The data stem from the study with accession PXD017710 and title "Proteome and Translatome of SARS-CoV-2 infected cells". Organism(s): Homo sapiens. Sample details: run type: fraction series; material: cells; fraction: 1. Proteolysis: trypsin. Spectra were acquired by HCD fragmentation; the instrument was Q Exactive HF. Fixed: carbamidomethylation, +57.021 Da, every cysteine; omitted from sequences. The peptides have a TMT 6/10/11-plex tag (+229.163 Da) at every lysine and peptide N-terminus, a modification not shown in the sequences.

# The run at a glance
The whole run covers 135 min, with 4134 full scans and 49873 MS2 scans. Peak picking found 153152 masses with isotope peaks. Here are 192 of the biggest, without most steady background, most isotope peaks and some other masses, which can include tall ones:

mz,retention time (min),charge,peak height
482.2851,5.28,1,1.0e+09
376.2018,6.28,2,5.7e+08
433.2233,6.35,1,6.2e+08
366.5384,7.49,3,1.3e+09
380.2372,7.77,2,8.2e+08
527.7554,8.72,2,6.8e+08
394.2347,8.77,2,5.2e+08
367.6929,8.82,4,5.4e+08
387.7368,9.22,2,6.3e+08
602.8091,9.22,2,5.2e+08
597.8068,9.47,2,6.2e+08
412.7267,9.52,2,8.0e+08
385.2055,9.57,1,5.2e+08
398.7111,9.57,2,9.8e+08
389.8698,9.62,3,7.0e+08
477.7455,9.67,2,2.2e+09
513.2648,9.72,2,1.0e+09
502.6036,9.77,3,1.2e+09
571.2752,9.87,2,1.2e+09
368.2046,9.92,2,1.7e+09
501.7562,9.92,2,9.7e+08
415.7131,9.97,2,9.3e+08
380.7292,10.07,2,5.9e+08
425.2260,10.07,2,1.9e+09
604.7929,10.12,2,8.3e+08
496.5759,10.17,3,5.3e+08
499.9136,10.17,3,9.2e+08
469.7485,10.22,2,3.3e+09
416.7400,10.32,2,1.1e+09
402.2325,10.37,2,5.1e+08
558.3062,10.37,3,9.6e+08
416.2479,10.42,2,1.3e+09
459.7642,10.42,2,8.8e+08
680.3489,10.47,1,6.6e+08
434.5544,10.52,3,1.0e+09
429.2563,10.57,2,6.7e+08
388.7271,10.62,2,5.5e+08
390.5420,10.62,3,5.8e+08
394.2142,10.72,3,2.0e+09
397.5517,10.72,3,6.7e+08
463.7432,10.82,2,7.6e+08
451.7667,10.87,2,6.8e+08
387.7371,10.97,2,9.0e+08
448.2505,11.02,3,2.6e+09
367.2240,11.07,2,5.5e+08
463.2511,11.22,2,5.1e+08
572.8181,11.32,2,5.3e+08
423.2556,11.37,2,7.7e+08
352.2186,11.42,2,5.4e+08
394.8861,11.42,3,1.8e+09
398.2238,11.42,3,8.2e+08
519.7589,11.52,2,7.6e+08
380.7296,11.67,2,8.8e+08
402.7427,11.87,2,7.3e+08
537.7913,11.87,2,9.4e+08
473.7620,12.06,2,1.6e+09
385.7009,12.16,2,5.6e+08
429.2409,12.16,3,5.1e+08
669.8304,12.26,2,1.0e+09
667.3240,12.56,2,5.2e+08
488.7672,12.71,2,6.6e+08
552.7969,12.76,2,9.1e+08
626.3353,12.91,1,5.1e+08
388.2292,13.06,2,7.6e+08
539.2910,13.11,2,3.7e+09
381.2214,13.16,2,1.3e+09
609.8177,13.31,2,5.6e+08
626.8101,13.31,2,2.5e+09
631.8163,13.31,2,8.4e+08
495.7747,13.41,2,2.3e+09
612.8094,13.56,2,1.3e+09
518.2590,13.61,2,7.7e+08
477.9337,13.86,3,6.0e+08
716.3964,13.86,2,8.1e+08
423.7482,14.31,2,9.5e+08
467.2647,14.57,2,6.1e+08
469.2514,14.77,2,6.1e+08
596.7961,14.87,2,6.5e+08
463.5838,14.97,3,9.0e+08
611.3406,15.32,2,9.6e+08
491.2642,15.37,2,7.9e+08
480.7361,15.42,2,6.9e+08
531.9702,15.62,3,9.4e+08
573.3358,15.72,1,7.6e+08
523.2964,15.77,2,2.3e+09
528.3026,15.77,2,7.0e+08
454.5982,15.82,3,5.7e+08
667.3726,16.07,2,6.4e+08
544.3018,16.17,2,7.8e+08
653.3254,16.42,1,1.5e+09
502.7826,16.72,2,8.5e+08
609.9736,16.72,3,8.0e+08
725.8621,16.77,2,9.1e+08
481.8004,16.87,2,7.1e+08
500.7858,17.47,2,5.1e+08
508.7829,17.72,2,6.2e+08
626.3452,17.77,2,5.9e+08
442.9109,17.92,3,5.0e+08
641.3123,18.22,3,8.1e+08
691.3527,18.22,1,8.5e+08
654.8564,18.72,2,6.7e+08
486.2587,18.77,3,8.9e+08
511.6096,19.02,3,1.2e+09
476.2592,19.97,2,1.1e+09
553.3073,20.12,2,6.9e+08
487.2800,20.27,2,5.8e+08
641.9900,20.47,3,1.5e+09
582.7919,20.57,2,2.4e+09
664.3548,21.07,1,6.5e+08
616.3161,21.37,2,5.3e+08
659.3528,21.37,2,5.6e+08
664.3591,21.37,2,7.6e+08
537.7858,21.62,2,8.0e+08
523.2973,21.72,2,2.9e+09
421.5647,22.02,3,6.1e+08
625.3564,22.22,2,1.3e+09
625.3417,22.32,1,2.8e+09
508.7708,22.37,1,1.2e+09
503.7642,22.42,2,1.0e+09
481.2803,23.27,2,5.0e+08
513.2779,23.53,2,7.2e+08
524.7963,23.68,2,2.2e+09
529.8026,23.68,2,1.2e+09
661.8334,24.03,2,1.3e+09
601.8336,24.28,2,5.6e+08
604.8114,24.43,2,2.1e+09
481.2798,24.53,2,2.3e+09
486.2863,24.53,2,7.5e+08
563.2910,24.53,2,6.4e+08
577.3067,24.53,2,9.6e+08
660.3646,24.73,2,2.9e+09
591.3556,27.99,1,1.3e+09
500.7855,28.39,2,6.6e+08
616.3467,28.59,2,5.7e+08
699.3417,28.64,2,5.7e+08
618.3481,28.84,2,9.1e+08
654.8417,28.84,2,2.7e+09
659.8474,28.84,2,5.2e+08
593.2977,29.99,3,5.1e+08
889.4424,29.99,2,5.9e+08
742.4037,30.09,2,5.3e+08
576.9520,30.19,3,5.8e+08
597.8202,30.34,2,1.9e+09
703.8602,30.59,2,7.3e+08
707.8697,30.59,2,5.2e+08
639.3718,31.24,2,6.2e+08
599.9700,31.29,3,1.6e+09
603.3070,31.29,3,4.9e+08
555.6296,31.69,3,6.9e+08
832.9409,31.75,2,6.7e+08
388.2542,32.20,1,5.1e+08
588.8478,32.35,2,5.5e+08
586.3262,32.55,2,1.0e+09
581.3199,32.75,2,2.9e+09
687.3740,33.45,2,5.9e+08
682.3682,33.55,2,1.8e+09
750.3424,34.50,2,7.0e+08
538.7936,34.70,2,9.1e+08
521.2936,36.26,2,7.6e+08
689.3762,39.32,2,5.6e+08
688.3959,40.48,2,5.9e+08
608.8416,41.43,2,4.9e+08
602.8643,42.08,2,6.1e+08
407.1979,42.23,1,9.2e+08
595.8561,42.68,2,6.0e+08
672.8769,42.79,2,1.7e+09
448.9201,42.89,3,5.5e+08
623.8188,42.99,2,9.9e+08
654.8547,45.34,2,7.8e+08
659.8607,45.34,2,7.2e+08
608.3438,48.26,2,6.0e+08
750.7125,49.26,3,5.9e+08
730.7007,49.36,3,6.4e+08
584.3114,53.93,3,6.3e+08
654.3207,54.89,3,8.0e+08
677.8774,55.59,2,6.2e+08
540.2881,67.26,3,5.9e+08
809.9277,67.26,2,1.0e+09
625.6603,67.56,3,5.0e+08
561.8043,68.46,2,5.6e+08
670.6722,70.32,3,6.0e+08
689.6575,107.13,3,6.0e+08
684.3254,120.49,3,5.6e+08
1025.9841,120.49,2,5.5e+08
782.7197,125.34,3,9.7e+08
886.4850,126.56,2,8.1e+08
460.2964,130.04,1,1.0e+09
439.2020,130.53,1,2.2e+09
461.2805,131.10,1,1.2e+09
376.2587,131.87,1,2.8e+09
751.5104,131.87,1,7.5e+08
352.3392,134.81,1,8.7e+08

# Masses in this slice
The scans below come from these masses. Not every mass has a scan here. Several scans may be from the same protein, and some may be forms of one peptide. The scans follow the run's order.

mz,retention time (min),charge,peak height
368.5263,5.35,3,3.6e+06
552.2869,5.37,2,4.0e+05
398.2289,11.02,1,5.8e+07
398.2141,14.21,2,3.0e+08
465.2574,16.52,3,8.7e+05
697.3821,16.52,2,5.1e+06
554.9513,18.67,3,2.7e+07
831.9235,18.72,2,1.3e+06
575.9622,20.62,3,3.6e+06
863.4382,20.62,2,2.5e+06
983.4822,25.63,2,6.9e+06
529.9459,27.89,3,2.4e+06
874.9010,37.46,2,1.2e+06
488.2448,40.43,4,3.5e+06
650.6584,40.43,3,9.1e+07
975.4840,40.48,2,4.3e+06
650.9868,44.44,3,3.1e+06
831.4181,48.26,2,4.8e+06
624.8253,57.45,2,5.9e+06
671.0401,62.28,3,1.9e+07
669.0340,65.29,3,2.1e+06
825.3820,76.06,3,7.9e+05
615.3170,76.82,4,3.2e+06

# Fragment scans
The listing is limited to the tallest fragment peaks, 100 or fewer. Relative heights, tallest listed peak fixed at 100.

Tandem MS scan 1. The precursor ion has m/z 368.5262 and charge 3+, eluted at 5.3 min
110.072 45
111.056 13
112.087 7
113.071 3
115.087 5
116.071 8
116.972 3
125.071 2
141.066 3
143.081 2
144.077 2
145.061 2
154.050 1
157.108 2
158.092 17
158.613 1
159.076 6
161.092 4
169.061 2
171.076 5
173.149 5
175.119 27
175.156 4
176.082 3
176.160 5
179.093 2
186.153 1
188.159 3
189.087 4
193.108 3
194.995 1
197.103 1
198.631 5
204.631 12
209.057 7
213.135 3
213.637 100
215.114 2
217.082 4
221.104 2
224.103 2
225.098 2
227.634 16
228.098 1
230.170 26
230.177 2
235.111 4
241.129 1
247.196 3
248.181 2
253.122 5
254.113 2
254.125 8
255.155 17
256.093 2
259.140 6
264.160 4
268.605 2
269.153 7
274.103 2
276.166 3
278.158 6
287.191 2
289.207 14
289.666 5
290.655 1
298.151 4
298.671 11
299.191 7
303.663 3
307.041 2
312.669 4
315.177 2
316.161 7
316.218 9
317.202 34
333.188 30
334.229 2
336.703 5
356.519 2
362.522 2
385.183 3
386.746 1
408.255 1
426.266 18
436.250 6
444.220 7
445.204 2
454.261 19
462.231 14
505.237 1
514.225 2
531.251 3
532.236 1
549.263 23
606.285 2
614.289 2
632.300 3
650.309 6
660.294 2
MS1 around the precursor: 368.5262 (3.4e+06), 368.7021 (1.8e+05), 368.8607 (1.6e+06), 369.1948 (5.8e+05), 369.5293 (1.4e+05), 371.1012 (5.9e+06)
Rank 1: SHTSEGTR (99%)
Fragment matches: 110.072 is immonium H, 317.202 is b1, 333.188 is y3, 175.119 is y1, 230.170 is tag ion, 549.263 is y5, 454.261 is b2, 426.266 is a2, 158.092 is y1-NH3, 227.634 is b2(2+), 289.207 is a1, 462.231 is y4, 316.161 is y3-NH3, 269.153 is b3-H2O(2+), 112.087 is immonium R-NH3, 444.220 is y4-H2O, 259.140 is y2-NH3, 278.158 is b3(2+), 650.309 is y6, 436.250 is b2-H2O, 159.076 is internal GT, 171.076 is internal TS-H2O, 217.082 is internal SE, 189.087 is internal TS, 312.669 is b4-H2O(2+), 161.092 is internal TS-CO, 276.166 is y2, 632.300 is y6-H2O, 531.251 is y5-H2O, 385.183 is y7-H2O(2+), 141.066 is internal GT-H2O, 362.522 is prec-H2O(3+), 274.103 is internal SEG, 445.204 is y4-NH3, 256.093 is internal SEG-H2O, 315.177 is y3-H2O, 157.108 is y1-H2O, 532.236 is y5-NH3

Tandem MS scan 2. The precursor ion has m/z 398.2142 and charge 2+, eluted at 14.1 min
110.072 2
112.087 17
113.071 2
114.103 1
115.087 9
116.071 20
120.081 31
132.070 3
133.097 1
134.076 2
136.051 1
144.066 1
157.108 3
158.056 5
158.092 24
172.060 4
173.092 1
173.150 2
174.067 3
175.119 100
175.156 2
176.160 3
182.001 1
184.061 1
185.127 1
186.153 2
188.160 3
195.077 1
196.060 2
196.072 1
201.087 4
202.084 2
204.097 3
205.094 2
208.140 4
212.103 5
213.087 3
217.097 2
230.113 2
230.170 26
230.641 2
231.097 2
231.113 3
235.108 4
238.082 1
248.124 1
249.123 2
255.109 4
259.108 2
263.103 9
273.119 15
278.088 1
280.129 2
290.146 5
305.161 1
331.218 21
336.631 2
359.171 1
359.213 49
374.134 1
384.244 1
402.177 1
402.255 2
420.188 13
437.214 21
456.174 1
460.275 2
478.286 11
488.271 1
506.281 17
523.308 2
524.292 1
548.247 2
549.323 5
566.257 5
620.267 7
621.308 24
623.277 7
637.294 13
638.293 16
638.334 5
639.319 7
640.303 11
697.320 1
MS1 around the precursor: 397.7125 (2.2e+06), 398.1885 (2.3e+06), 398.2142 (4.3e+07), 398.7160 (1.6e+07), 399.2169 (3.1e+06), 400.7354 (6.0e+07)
Rank 1: no reliable match

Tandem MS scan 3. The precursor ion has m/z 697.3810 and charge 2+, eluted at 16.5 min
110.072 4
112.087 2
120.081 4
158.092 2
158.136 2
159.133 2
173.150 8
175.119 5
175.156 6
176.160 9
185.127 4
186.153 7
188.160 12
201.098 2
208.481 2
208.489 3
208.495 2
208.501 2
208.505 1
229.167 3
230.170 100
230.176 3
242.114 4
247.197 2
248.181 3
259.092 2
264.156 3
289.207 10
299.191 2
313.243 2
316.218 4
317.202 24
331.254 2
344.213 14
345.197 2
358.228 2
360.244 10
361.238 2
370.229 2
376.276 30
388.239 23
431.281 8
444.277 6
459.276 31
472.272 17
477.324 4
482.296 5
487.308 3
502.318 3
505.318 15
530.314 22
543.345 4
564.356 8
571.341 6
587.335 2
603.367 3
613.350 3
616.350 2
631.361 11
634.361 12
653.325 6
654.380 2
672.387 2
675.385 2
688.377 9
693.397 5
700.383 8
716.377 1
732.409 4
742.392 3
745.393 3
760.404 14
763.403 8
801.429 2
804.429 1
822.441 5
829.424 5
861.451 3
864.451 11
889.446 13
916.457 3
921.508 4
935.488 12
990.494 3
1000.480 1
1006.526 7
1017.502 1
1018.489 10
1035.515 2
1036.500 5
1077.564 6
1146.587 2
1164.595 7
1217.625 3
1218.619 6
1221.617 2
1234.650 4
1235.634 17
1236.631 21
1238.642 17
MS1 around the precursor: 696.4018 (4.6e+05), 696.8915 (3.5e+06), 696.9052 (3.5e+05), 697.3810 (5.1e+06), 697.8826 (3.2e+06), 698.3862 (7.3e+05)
Rank 1: SAAATEEEK (99%)
Fragment matches: 230.170 is tag ion, 459.276 is b3, 376.276 is y1, 317.202 is b1, 388.239 is b2, 530.314 is b4, 505.318 is y2, 760.404 is b6, 889.446 is b7, 634.361 is y3, 935.488 is y6, 631.361 is b5, 864.451 is y5, 289.207 is a1, 360.244 is a2, 1018.489 is b8, 688.377 is prec-H2O(2+), 763.403 is y4, 431.281 is a3, 1006.526 is y7, 1077.564 is y8, 732.409 is a6, 502.318 is a4, 603.367 is a5, 861.451 is a7, 742.392 is b6-H2O, 613.350 is b5-H2O, 990.494 is a8, 745.393 is y4-H2O, 487.308 is y2-H2O, 370.229 is b2-H2O, 616.350 is y3-H2O, 259.092 is internal EE, 1000.480 is b8-H2O

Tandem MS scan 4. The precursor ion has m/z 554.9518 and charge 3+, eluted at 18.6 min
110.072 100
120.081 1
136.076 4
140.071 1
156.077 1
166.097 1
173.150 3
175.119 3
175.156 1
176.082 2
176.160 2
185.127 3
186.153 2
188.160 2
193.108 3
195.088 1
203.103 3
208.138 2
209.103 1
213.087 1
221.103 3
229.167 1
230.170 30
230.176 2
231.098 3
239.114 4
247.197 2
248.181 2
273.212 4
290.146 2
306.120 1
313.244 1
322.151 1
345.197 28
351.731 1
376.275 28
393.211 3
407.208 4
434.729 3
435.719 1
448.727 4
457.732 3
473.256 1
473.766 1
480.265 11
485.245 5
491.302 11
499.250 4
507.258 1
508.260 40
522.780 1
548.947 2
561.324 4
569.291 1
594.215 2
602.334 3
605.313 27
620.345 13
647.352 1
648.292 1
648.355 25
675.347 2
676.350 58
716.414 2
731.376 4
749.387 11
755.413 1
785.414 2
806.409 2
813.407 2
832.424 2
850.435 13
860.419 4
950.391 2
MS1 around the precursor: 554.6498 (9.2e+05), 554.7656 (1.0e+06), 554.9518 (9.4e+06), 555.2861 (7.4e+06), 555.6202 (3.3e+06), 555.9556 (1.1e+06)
Rank 1: DYPAHTEEDK (99%)
Fragment matches: 110.072 is immonium H, 676.350 is b4, 508.260 is b2, 230.170 is tag ion, 345.197 is b1, 376.275 is y1, 605.313 is b3, 648.355 is a4, 850.435 is y5, 620.345 is y3, 480.265 is a2, 749.387 is y4, 491.302 is y2, 485.245 is y6-H2O(2+), 136.076 is immonium Y, 731.376 is y4-H2O, 407.208 is b5(2+), 448.727 is b6-H2O(2+), 239.114 is internal HT, 203.103 is internal TE-CO, 602.334 is y3-H2O, 231.098 is internal TE, 457.732 is b6(2+), 221.103 is internal HT-H2O, 785.414 is a5, 548.947 is prec-H2O(3+), 832.424 is y5-H2O, 813.407 is b5, 209.103 is internal AH, 213.087 is internal TE-H2O, 569.291 is y8-H2O(2+)

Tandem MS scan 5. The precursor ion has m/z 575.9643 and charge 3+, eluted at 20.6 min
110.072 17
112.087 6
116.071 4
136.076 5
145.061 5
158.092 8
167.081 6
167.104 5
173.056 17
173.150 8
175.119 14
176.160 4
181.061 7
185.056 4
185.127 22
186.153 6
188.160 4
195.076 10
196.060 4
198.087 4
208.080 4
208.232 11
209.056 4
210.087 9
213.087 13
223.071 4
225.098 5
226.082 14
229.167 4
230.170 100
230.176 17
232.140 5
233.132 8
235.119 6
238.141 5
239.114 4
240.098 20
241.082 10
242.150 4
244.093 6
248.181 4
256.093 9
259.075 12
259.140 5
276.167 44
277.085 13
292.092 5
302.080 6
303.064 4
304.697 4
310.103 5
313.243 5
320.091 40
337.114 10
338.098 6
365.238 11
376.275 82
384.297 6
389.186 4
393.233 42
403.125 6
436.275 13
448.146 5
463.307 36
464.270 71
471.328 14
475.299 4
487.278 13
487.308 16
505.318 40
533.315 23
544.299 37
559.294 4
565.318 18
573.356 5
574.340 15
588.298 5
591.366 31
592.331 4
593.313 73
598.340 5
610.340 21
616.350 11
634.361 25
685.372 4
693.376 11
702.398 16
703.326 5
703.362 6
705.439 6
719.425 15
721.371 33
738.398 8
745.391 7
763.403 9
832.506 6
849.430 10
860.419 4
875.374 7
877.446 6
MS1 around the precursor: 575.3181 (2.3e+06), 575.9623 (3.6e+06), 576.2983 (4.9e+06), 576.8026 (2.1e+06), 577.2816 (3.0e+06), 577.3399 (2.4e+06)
Rank 1: YAEQQNEEEK (99%)
Fragment matches: 230.170 is tag ion, 376.275 is y1, 593.313 is b3, 464.270 is b2, 393.233 is b1, 505.318 is y2, 721.371 is b4, 634.361 is y3, 565.318 is a3, 487.308 is y2-H2O, 436.275 is a2, 616.350 is y3-H2O, 693.376 is a4, 365.238 is a1, 849.430 is b5, 763.403 is y4, 745.391 is y4-H2O, 703.362 is b4-H2O, 877.446 is y5, 136.076 is immonium Y, 860.419 is y5-NH3

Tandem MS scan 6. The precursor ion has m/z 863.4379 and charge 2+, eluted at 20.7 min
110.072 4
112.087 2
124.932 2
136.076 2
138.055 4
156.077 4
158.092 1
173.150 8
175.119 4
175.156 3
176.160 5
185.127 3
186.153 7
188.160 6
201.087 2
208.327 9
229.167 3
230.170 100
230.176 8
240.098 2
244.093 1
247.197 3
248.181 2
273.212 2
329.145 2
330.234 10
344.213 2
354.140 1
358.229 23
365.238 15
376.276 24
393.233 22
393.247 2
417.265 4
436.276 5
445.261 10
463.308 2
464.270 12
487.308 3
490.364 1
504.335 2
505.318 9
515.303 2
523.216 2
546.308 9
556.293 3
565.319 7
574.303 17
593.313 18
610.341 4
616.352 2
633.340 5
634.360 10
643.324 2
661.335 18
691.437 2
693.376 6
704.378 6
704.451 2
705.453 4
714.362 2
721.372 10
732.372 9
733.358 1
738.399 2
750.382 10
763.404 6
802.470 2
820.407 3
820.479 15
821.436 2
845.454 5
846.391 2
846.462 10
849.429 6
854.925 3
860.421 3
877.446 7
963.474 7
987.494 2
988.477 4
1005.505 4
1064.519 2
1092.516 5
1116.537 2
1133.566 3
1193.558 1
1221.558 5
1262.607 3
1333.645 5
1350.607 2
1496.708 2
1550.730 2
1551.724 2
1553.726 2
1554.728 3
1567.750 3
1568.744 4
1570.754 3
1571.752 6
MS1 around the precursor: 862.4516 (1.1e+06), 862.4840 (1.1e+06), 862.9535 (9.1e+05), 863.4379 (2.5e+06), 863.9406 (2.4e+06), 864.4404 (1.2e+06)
Same neutral mass as scan 5, at another charge and at about the same time. The peaks in common include scan 5's b3, b4, b5, y1, y2, y3, y4 and y5.
Rank 1: YAEQQNEEEK (99%)
Fragment matches: 230.170 is tag ion, 376.276 is y1, 393.233 is b1, 593.313 is b3, 365.238 is a1, 464.270 is b2, 721.372 is b4, 634.360 is y3, 505.318 is y2, 565.319 is a3, 877.446 is y5, 963.474 is b6, 693.376 is a4, 763.404 is y4, 849.429 is b5, 436.276 is a2, 1092.516 is b7, 1333.645 is y9, 1221.558 is b8, 1005.505 is y6, 988.477 is y6-NH3, 1133.566 is y7, 1262.607 is y8, 854.925 is prec-NH3(2+), 487.308 is y2-H2O, 860.421 is y5-NH3, 1350.607 is b9, 136.076 is immonium Y, 987.494 is y6-H2O, 616.352 is y3-H2O, 1064.519 is a7, 821.436 is a5, 1116.537 is y7-NH3, 329.145 is internal AEQ, 1193.558 is a8

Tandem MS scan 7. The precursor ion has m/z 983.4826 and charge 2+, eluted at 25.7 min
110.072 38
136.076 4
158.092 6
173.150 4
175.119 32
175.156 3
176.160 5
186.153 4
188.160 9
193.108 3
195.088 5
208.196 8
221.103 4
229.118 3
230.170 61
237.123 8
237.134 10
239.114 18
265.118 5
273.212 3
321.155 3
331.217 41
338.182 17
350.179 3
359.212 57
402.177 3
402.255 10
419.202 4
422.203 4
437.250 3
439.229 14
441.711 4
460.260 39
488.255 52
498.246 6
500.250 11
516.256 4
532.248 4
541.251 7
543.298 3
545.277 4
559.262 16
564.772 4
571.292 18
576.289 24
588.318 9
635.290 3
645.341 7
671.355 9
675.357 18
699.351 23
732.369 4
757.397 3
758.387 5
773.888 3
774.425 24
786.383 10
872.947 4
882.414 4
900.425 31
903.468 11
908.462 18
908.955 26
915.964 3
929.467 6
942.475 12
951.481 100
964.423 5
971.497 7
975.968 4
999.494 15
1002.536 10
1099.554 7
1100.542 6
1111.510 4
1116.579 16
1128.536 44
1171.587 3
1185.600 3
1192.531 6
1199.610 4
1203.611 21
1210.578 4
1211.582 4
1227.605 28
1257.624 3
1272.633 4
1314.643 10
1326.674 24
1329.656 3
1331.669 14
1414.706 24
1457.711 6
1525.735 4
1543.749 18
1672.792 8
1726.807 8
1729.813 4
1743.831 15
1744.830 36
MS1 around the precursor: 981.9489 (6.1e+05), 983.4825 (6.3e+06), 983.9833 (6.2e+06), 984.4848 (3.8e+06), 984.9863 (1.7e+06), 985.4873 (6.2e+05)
Rank 1: EEM(ox)QSNVEVVHTYR (99%)
Fragment matches: 951.481 is prec-CH4SO(2+), 230.170 is tag ion, 359.212 is b1, 488.255 is b2, 1128.536 is b8-CH4SO, 331.217 is a1, 460.260 is a2, 110.072 is immonium H, 175.119 is y1, 900.425 is b6-CH4SO, 1227.605 is b9-CH4SO, 774.425 is y6, 576.289 is y4, 1414.706 is y12-CH4SO, 1326.674 is b10-CH4SO, 699.351 is b4-CH4SO, 1203.611 is y10, 1543.749 is y13-CH4SO, 571.292 is b3-CH4SO, 675.357 is y5, 338.182 is y2, 1116.579 is y9, 559.262 is y4-NH3, 999.494 is b7-CH4SO, 439.229 is y3, 1331.669 is y11, 903.468 is y7, 1314.643 is y11-NH3, 786.383 is b5-CH4SO, 1002.536 is y8, 1099.554 is y9-NH3, 1192.531 is b8, 158.092 is y1-NH3, 964.423 is b6, 422.203 is y3-NH3, 136.076 is immonium Y, 1185.600 is y10-H2O, 437.250 is internal VVHT, 635.290 is b3, 402.177 is internal HTY, 757.397 is y6-NH3, 321.155 is y2-NH3

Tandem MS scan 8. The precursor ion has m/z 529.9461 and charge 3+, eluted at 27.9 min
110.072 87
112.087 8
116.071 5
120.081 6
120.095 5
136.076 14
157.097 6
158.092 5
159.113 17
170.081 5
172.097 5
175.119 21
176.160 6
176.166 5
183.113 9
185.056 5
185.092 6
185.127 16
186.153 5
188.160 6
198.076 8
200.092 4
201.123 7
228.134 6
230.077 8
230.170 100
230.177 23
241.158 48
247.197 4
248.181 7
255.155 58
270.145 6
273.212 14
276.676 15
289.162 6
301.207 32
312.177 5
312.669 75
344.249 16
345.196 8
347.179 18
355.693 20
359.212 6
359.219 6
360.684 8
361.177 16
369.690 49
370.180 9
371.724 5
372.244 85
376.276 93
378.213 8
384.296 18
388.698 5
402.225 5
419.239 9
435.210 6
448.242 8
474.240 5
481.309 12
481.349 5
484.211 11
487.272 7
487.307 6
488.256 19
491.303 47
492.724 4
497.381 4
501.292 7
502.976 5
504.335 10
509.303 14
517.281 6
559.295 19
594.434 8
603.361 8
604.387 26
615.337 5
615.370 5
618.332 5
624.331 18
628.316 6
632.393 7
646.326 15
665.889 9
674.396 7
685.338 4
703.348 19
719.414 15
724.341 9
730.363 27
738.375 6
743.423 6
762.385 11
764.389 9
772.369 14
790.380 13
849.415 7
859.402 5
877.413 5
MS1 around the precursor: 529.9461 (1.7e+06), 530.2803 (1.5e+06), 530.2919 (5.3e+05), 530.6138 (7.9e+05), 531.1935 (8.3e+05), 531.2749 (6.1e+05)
Rank 1: AAHDNMDIDK (99%)
Fragment matches: 230.170 is tag ion, 376.276 is y1, 110.072 is immonium H, 372.244 is b2, 312.669 is b4(2+), 255.155 is b3(2+), 369.690 is b5(2+), 491.303 is y2, 301.207 is b1, 604.387 is y3, 624.331 is b4, 344.249 is a2, 361.177 is b5-NH3(2+), 719.414 is y4, 509.303 is b3, 273.212 is a1, 481.309 is a3, 484.211 is b7-NH3(2+), 230.077 is internal DN, 360.684 is b5-H2O(2+), 435.210 is b6(2+), 738.375 is b5, 474.240 is y6-NH3(2+), 492.724 is b7(2+)

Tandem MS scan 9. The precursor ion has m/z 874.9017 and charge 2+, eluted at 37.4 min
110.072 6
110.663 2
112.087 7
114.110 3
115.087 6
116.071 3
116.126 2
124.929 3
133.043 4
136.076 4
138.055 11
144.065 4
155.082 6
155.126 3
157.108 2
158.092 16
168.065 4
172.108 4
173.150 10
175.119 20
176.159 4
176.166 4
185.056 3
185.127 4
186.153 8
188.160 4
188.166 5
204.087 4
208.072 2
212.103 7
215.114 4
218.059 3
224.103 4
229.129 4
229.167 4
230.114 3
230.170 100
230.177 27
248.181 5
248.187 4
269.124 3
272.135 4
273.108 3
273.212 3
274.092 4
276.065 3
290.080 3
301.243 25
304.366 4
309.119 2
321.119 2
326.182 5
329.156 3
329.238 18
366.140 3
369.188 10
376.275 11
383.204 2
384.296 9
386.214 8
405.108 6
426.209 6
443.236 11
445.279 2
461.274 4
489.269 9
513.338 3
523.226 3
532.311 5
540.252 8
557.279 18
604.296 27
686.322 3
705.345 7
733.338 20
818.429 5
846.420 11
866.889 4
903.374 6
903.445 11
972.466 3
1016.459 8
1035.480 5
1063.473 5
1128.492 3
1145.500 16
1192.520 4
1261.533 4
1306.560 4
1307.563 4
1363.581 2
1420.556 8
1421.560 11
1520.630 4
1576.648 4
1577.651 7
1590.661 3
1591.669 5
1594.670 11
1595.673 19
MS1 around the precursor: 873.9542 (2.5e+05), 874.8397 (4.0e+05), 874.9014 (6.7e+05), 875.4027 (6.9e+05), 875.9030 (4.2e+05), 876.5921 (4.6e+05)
Rank 1: VCDELGCENGPGGR (99%)
Fragment matches: 230.170 is tag ion, 604.296 is b3, 301.243 is a1, 175.119 is y1, 733.338 is b4, 329.238 is b1, 557.279 is y6, 1145.500 is y11, 158.092 is y1-NH3, 1421.560 is y13+i, 443.236 is y5, 903.445 is b6, 846.420 is b5, 369.188 is y4-NH3, 489.269 is b2, 1016.459 is y10, 386.214 is y4, 540.252 is y6-NH3, 1420.556 is y13, 705.345 is a4, 112.087 is immonium R-NH3, 212.103 is internal GPG, 903.374 is y9, 405.108 is internal CDE, 426.209 is y5-NH3, 1063.473 is b7, 818.429 is a5, 1035.480 is a7, 215.114 is y2-NH3, 133.043 is immonium C(cam), 272.135 is y3-NH3, 1307.563 is b9+i, 461.274 is a2, 1192.520 is b8, 1306.560 is b9, 269.124 is internal NGP, 686.322 is y7, 157.108 is y1-H2O, 1363.581 is b10

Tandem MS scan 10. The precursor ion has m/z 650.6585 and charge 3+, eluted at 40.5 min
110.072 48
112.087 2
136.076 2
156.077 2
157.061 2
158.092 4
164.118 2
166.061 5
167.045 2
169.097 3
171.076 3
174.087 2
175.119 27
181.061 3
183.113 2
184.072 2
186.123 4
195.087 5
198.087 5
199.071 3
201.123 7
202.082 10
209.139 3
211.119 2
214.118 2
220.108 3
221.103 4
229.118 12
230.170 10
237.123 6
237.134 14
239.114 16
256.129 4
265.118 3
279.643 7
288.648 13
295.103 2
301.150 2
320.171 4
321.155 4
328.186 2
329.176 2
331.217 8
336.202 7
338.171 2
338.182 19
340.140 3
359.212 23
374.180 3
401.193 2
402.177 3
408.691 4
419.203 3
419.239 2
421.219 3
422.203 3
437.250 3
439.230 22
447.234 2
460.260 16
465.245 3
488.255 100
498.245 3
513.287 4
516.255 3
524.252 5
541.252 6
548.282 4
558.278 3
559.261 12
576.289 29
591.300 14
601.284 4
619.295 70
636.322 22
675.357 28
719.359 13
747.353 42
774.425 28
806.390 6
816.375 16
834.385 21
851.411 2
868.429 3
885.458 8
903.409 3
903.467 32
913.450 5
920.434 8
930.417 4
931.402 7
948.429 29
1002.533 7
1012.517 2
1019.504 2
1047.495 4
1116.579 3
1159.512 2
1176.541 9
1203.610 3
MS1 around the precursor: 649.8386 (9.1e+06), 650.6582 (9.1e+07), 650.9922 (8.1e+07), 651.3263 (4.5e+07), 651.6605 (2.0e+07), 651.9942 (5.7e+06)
Against scan 7, the neutral mass is about 16.00 Da lighter. The peaks in common include that scan's y3, y4, y5, y6, y7, y8, y9 and y10. Shifted by that mass: scan 7's b3 to 619.295, b6 to 948.429, b8 to 1176.541.
Rank 1: EEMQSNVEVVHTYR (99%)
Fragment matches: 488.255 is b2, 619.295 is b3, 110.072 is immonium H, 747.353 is b4, 903.467 is y7, 948.429 is b6, 576.289 is y4, 675.357 is y5, 774.425 is y6, 175.119 is y1, 359.212 is b1, 439.230 is y3, 834.385 is b5, 338.182 is y2, 816.375 is b5-H2O, 460.260 is a2, 239.114 is internal HT, 591.300 is a3, 237.134 is internal VH, 288.648 is y4(2+), 719.359 is a4, 559.261 is y4-NH3, 229.118 is internal VE, 230.170 is tag ion, 202.082 is internal SN, 1176.541 is b8, 885.458 is y7-H2O, 331.217 is a1, 920.434 is a6, 279.643 is y4-H2O(2+), 1002.533 is y8, 931.402 is b6-NH3, 336.202 is internal VVH, 201.123 is internal VE-CO, 806.390 is a5, 237.123 is internal TY-CO, 221.103 is internal HT-H2O, 320.171 is y2-H2O, 186.123 is internal NV-CO, 930.417 is b6-H2O, 158.092 is y1-NH3, 321.155 is y2-NH3, 601.284 is b3-H2O, 1047.495 is b7, 1203.610 is y10, 437.250 is internal VVHT, 265.118 is internal TY, 421.219 is y3-H2O, 465.245 is internal EVVH, 1116.579 is y9, 558.278 is y4-H2O, 209.139 is internal VH-CO, 422.203 is y3-NH3, 402.177 is internal HTY, 136.076 is immonium Y, 174.087 is internal SN-CO, 214.118 is internal NV, 184.072 is internal SN-H2O, 301.150 is internal SNV, 328.186 is internal VEV, 112.087 is immonium R-NH3, 1159.512 is b8-NH3, 211.119 is internal HT-CO, 1019.504 is a7, 329.176 is y5-H2O(2+)

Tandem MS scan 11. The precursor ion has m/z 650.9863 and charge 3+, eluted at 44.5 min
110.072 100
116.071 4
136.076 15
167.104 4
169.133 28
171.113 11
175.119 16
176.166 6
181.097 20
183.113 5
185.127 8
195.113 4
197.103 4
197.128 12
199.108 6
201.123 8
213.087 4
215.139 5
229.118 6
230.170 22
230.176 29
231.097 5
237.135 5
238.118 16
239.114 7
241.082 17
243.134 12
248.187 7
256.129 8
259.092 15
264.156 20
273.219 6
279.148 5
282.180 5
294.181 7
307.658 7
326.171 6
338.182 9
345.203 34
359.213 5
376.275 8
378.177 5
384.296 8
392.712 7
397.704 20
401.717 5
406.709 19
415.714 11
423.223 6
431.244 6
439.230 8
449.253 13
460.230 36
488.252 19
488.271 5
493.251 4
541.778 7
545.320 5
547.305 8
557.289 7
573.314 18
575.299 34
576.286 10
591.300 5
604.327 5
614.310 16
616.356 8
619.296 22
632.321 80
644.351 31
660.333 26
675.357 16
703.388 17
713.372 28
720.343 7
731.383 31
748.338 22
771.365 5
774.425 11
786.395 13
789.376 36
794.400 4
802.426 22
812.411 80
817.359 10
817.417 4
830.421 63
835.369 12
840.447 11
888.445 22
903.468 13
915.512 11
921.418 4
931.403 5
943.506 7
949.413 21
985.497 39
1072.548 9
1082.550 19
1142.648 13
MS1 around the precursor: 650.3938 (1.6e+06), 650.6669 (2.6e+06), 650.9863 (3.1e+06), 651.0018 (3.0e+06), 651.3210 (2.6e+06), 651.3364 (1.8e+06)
Against scan 10, this peptide measures about 0.98 Da heavier. Shared peaks include scan 10's b3, y1, y2, y3, y4, y5, y6 and y7. Shifted by that mass: scan 10's b4 to 748.338, b5 to 835.369, b6 to 949.413.
Rank 1: EEMQ(deam)SNVEVVHTYR (99%)
Fragment matches: 110.072 is immonium H, 748.338 is b4, 619.296 is b3, 230.170 is tag ion, 949.413 is b6, 488.252 is b2, 175.119 is y1, 675.357 is y5, 136.076 is immonium Y, 903.468 is y7, 835.369 is b5, 774.425 is y6, 817.359 is b5-H2O, 576.286 is y4, 338.182 is y2, 439.230 is y3, 720.343 is a4, 591.300 is a3, 359.213 is b1, 931.403 is b6-H2O, 921.418 is a6

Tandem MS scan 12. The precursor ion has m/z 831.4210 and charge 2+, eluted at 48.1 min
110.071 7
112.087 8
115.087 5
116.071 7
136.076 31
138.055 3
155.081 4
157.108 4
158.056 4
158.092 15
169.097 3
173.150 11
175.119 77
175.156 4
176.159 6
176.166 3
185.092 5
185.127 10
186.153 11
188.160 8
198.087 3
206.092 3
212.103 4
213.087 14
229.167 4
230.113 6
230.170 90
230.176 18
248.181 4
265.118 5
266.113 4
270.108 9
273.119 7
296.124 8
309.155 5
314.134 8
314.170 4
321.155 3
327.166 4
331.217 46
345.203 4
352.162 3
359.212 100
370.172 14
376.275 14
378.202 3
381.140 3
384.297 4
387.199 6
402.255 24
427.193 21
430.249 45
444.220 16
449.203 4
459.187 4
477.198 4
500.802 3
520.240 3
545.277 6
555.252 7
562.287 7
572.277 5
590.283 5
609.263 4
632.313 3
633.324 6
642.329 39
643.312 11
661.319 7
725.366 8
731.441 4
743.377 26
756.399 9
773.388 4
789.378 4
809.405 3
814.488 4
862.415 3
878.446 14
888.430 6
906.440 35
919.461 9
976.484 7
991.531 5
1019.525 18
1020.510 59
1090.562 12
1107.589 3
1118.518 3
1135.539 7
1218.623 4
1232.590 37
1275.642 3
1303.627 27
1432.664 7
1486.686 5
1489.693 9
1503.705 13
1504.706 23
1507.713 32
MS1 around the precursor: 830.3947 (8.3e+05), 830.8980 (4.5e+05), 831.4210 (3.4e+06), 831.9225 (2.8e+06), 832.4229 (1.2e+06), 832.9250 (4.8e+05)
Rank 1: EAPDTYLAQGPDR (99%)
Fragment matches: 359.212 is b1, 230.170 is tag ion, 175.119 is y1, 1020.510 is y9, 331.217 is a1, 430.249 is b2, 642.329 is b4, 1232.590 is y11, 906.440 is b6, 136.076 is immonium Y, 1303.627 is y12, 743.377 is b5, 402.255 is a2, 427.193 is y4-NH3, 1019.525 is b7, 444.220 is y4, 158.092 is y1-NH3, 370.172 is y3-NH3, 213.087 is internal PD, 878.446 is a6, 1090.562 is b8, 643.312 is y6, 185.127 is internal LA, 919.461 is y8, 270.108 is internal GPD, 756.399 is y7, 296.124 is internal PDT-H2O, 314.134 is internal PDT, 112.087 is immonium R-NH3, 725.366 is b5-H2O, 661.319 is internal PDTYLA, 273.119 is y2-NH3, 1135.539 is y10, 555.252 is y5-NH3, 387.199 is y3, 888.430 is b6-H2O, 572.277 is y5, 991.531 is a7, 590.283 is internal PDTYL, 185.092 is internal PD-CO, 265.118 is internal TY, 155.081 is internal GP, 477.198 is internal PDTY, 1218.623 is b9, 157.108 is y1-H2O, 1118.518 is y10-NH3, 1275.642 is b10, 378.202 is internal TYL, 169.097 is internal AP

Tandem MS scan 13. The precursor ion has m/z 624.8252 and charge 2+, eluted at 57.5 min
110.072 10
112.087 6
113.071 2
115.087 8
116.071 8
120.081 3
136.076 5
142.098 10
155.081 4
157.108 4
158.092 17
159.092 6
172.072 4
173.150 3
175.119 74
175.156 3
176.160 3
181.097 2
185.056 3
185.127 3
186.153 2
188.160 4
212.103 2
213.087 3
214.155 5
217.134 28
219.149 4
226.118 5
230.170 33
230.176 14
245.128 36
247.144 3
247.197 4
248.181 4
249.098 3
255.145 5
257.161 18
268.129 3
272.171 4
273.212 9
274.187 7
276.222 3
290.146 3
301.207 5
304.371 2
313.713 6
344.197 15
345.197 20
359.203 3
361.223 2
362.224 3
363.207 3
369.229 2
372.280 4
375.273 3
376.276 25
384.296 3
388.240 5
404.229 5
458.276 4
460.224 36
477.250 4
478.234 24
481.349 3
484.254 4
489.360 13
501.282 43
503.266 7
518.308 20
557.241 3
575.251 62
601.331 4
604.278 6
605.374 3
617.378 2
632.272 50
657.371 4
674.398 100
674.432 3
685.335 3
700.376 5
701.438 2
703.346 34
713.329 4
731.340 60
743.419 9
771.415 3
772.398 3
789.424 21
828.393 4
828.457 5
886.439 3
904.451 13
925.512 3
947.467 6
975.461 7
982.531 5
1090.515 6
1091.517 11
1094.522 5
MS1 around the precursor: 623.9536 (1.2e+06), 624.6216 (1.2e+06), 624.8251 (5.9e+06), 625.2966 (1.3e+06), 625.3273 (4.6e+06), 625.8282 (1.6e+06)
Rank 1: DDN(deam)GVPFVR (99%)
Fragment matches: 674.398 is y6, 175.119 is y1, 575.251 is b3, 731.340 is b5, 632.272 is b4, 501.282 is y4-NH3, 245.128 is internal PF, 460.224 is b2, 703.346 is a5, 230.170 is tag ion, 217.134 is internal PF-CO, 789.424 is y7, 518.308 is y4, 345.197 is b1, 257.161 is y2-NH3, 158.092 is y1-NH3, 344.197 is internal VPF, 904.451 is y8, 975.461 is b7, 274.187 is y2, 112.087 is immonium R-NH3, 604.278 is a4, 947.467 is a7, 404.229 is y3-NH3, 657.371 is y6-NH3, 713.329 is b5-H2O, 219.149 is internal FV-CO, 157.108 is y1-H2O, 828.393 is b6, 886.439 is y8-H2O, 247.144 is internal FV, 557.241 is b3-H2O, 772.398 is y7-NH3, 120.081 is immonium F, 617.378 is y5

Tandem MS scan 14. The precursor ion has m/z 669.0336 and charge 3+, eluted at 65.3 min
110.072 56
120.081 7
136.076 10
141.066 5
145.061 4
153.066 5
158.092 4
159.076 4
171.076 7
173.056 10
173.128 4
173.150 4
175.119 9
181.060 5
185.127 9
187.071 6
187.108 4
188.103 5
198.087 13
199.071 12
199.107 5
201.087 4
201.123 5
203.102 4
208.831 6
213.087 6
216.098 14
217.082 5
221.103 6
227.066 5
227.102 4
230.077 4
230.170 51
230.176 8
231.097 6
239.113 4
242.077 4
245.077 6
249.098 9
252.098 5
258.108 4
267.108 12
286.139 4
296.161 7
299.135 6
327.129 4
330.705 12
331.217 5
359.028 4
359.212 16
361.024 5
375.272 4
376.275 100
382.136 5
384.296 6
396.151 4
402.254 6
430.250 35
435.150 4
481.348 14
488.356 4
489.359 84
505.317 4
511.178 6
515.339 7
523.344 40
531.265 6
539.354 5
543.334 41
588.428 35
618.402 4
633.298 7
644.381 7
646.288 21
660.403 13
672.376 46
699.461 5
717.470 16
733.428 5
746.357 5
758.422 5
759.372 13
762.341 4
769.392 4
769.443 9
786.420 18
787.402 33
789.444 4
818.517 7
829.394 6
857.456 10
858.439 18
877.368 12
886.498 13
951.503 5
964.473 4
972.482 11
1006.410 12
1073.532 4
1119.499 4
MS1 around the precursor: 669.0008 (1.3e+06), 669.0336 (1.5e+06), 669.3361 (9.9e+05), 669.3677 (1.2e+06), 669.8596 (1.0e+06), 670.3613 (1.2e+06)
Rank 1: EALEN(deam)ANTNTEVLK (75%) / EALENAN(deam)TNTEVLK (20%)
Fragment matches, assuming the first: 376.275 is y1, 489.359 is y2, 230.170 is tag ion, 672.376 is b4, 543.334 is b3, 430.250 is b2, 588.428 is y3, 787.402 is b5, 858.439 is b6, 717.470 is y4, 359.212 is b1, 216.098 is internal NT, 198.087 is internal NT-H2O, 972.482 is b7, 185.127 is internal AL, 515.339 is a3, 818.517 is y5, 644.381 is a4, 231.097 is internal TE, 213.087 is internal TE-H2O, 245.077 is internal EN(deam), 187.071 is internal N(deam)A, 402.254 is a2, 331.217 is a1, 188.103 is internal NT-CO, 217.082 is internal EN(deam)-CO, 227.066 is internal EN(deam)-H2O, 699.461 is y4-H2O, 159.076 is internal N(deam)A-CO, 769.392 is b5-H2O, 203.102 is internal TE-CO, 1073.532 is b8

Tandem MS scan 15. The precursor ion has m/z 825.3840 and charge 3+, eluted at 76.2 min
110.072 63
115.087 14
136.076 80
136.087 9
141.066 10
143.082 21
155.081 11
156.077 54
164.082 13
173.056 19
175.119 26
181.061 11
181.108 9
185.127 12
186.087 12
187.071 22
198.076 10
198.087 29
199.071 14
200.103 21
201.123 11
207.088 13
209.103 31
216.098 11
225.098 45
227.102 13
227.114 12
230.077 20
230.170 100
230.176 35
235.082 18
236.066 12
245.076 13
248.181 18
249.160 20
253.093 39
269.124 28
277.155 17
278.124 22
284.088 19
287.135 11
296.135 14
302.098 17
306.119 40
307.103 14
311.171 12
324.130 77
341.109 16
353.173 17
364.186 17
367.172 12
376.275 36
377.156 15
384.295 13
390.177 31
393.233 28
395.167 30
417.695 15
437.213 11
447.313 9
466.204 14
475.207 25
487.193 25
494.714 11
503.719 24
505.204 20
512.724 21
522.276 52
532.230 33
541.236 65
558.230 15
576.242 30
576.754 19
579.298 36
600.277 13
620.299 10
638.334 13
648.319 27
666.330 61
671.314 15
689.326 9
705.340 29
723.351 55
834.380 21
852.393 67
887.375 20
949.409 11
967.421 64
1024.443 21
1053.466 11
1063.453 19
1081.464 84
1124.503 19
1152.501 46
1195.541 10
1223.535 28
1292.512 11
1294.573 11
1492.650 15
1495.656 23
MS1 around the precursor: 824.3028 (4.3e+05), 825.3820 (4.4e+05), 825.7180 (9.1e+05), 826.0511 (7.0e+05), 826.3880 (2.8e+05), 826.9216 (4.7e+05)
Rank 1: YEGSGEDGGAAAQSLYIAN(deam)HAY (99%)
Fragment matches: 230.170 is tag ion, 1081.464 is b9, 136.076 is immonium Y, 324.130 is internal AN(deam)H, 852.393 is b6, 967.421 is b7, 110.072 is immonium H, 666.330 is b4, 723.351 is b5, 522.276 is b2, 1152.501 is b10, 579.298 is b3, 390.177 is y3, 395.167 is internal AN(deam)HA, 576.242 is y5, 705.340 is b5-H2O, 1223.535 is b11, 393.233 is b1, 269.124 is internal AQS-H2O, 648.319 is b4-H2O, 487.193 is y4-H2O, 834.380 is b6-H2O, 1024.443 is b8, 200.103 is internal GAA, 505.204 is y4, 230.077 is internal DGG, 284.088 is internal GED-H2O, 1124.503 is a10, 1063.453 is b9-H2O, 364.186 is internal SLY, 302.098 is internal GED, 1492.650 is b14-NH3, 638.334 is a4, 186.087 is internal GGA, 1294.573 is b12, 437.213 is internal IAN(deam)H, 949.409 is b7-H2O, 287.135 is internal AQS, 1053.466 is a9, 1195.541 is a11, 689.326 is y6

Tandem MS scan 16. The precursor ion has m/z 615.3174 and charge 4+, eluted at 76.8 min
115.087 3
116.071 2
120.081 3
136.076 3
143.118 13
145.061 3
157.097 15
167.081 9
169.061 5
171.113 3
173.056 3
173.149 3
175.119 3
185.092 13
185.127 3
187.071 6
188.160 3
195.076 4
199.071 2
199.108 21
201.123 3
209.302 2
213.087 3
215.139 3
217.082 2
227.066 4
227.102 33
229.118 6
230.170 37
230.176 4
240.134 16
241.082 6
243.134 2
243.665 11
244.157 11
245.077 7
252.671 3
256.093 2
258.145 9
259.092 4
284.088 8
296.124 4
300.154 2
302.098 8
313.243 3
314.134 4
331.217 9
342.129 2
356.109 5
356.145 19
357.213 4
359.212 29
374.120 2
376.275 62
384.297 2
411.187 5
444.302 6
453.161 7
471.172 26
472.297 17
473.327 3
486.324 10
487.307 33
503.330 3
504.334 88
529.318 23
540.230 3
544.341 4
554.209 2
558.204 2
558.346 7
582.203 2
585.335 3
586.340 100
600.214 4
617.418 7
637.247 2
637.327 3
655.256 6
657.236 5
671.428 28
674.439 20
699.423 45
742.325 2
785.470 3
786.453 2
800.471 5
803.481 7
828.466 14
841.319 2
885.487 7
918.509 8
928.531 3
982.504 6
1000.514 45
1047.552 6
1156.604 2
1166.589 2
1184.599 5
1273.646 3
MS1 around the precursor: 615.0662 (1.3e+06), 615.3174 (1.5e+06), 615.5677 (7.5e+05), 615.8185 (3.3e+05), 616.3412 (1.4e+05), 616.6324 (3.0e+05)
Rank 1: ELGGLEGDPSPEEDEGIQK as its M+1 isotope (99%)
Fragment matches: 586.340 is b4, 504.334 is y2, 376.275 is y1, 699.423 is b5, 1000.514 is b8, 230.170 is tag ion, 487.307 is y2-NH3, 227.102 is internal PE, 359.212 is b1, 671.428 is a5, 471.172 is internal PEED, 529.318 is b3, 199.108 is internal PE-CO, 674.439 is y4, 356.145 is internal PEE, 472.297 is b2, 157.097 is internal PS-CO, 828.466 is b6, 185.092 is internal PS, 143.118 is internal LG-CO, 244.157 is y2-NH3(2+), 486.324 is y2-H2O, 167.081 is internal PS-H2O, 331.217 is a1, 302.098 is internal EGD, 918.509 is y6, 284.088 is internal EGD-H2O, 617.418 is y3, 803.481 is y5, 885.487 is b7, 558.346 is a4, 245.077 is internal ED, 187.071 is internal EG, 241.082 is internal EE-H2O, 444.302 is a2, 655.256 is internal PSPEED, 982.504 is b8-H2O, 1047.552 is y7, 356.109 is internal EED-H2O, 411.187 is internal PSPE, 169.061 is internal EG-H2O, 1184.599 is b10, 657.236 is internal PEEDEG, 800.471 is a6, 259.092 is internal EE, 227.066 is internal ED-H2O, 314.134 is internal SPE, 600.214 is internal PEEDE, 296.124 is internal SPE-H2O, 213.087 is internal DP, 171.113 is internal LG, 540.230 is internal PSPEE, 145.061 is internal GD-CO, 173.056 is internal GD, 215.139 is internal LE-CO, 637.327 is y9(2+), 252.671 is y2(2+), 785.470 is y5-H2O, 1273.646 is y9, 217.082 is internal ED-CO, 374.120 is internal EED, 243.134 is internal LE, 300.154 is internal GLE, 1166.589 is b10-H2O, 786.453 is y5-NH3, 1156.604 is a10

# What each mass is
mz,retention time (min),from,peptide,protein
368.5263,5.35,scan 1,SHTSEGTR,NDRG1
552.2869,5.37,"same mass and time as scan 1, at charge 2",SHTSEGTR,NDRG1
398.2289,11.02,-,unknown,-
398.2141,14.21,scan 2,unknown,-
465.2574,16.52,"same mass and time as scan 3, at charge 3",SAAATEEEK,DHX29
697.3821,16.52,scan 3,SAAATEEEK,DHX29
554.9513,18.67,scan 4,DYPAHTEEDK,RMDN1
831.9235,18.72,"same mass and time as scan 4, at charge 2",DYPAHTEEDK,RMDN1
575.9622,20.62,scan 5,YAEQQNEEEK,DHX29
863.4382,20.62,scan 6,YAEQQNEEEK,DHX29
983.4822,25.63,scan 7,EEM(ox)QSNVEVVHTYR,NDRG1
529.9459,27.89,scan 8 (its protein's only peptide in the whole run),AAHDNMDIDK,CHMP4B (or a close relative) (rests on one peptide)
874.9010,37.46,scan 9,VCDELGCENGPGGR,DHX29
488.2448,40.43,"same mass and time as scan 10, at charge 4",EEMQSNVEVVHTYR,NDRG1
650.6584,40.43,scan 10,EEMQSNVEVVHTYR,NDRG1
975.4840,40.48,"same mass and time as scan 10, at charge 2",EEMQSNVEVVHTYR,NDRG1
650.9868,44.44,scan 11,EEMQ(deam)SNVEVVHTYR,NDRG1
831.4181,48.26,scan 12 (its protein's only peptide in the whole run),EAPDTYLAQGPDR,NFKBIB (rests on one peptide)
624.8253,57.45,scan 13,DDN(deam)GVPFVR,ALDOC
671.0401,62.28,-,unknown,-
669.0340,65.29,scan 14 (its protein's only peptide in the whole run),EALEN(deam)ANTNTEVLK (site uncertain),CHMP4B (rests on one peptide)
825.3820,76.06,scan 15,YEGSGEDGGAAAQSLYIAN(deam)HAY,ALDOC
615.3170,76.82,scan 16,ELGGLEGDPSPEEDEGIQK as its M+1 isotope,CNPY3

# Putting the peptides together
- Scans 1, 7, 10 and 11: 2 peptides of Protein NDRG1 (NDRG1, Q92597). These scans cover residues 199-212 and 344-351 of its 394 residues.
- Scans 3, 5, 6 and 9: 3 peptides of ATP-dependent RNA helicase DHX29 (DHX29, Q7Z478). These scans cover residues 236-245, 347-355 and 642-655 of its 1369 residues.
- Scans 8 and 14: 2 peptides of Charged multivesicular body protein 4b (CHMP4B, Q9H444). These scans cover residues 94-107 and 118-127 of its 224 residues. 1 of the peptides could also come from a close relative.
- Scans 13 and 15: 2 peptides of Fructose-bisphosphate aldolase C (ALDOC, P09972). These scans cover residues 88-96 and 343-364 of its 364 residues.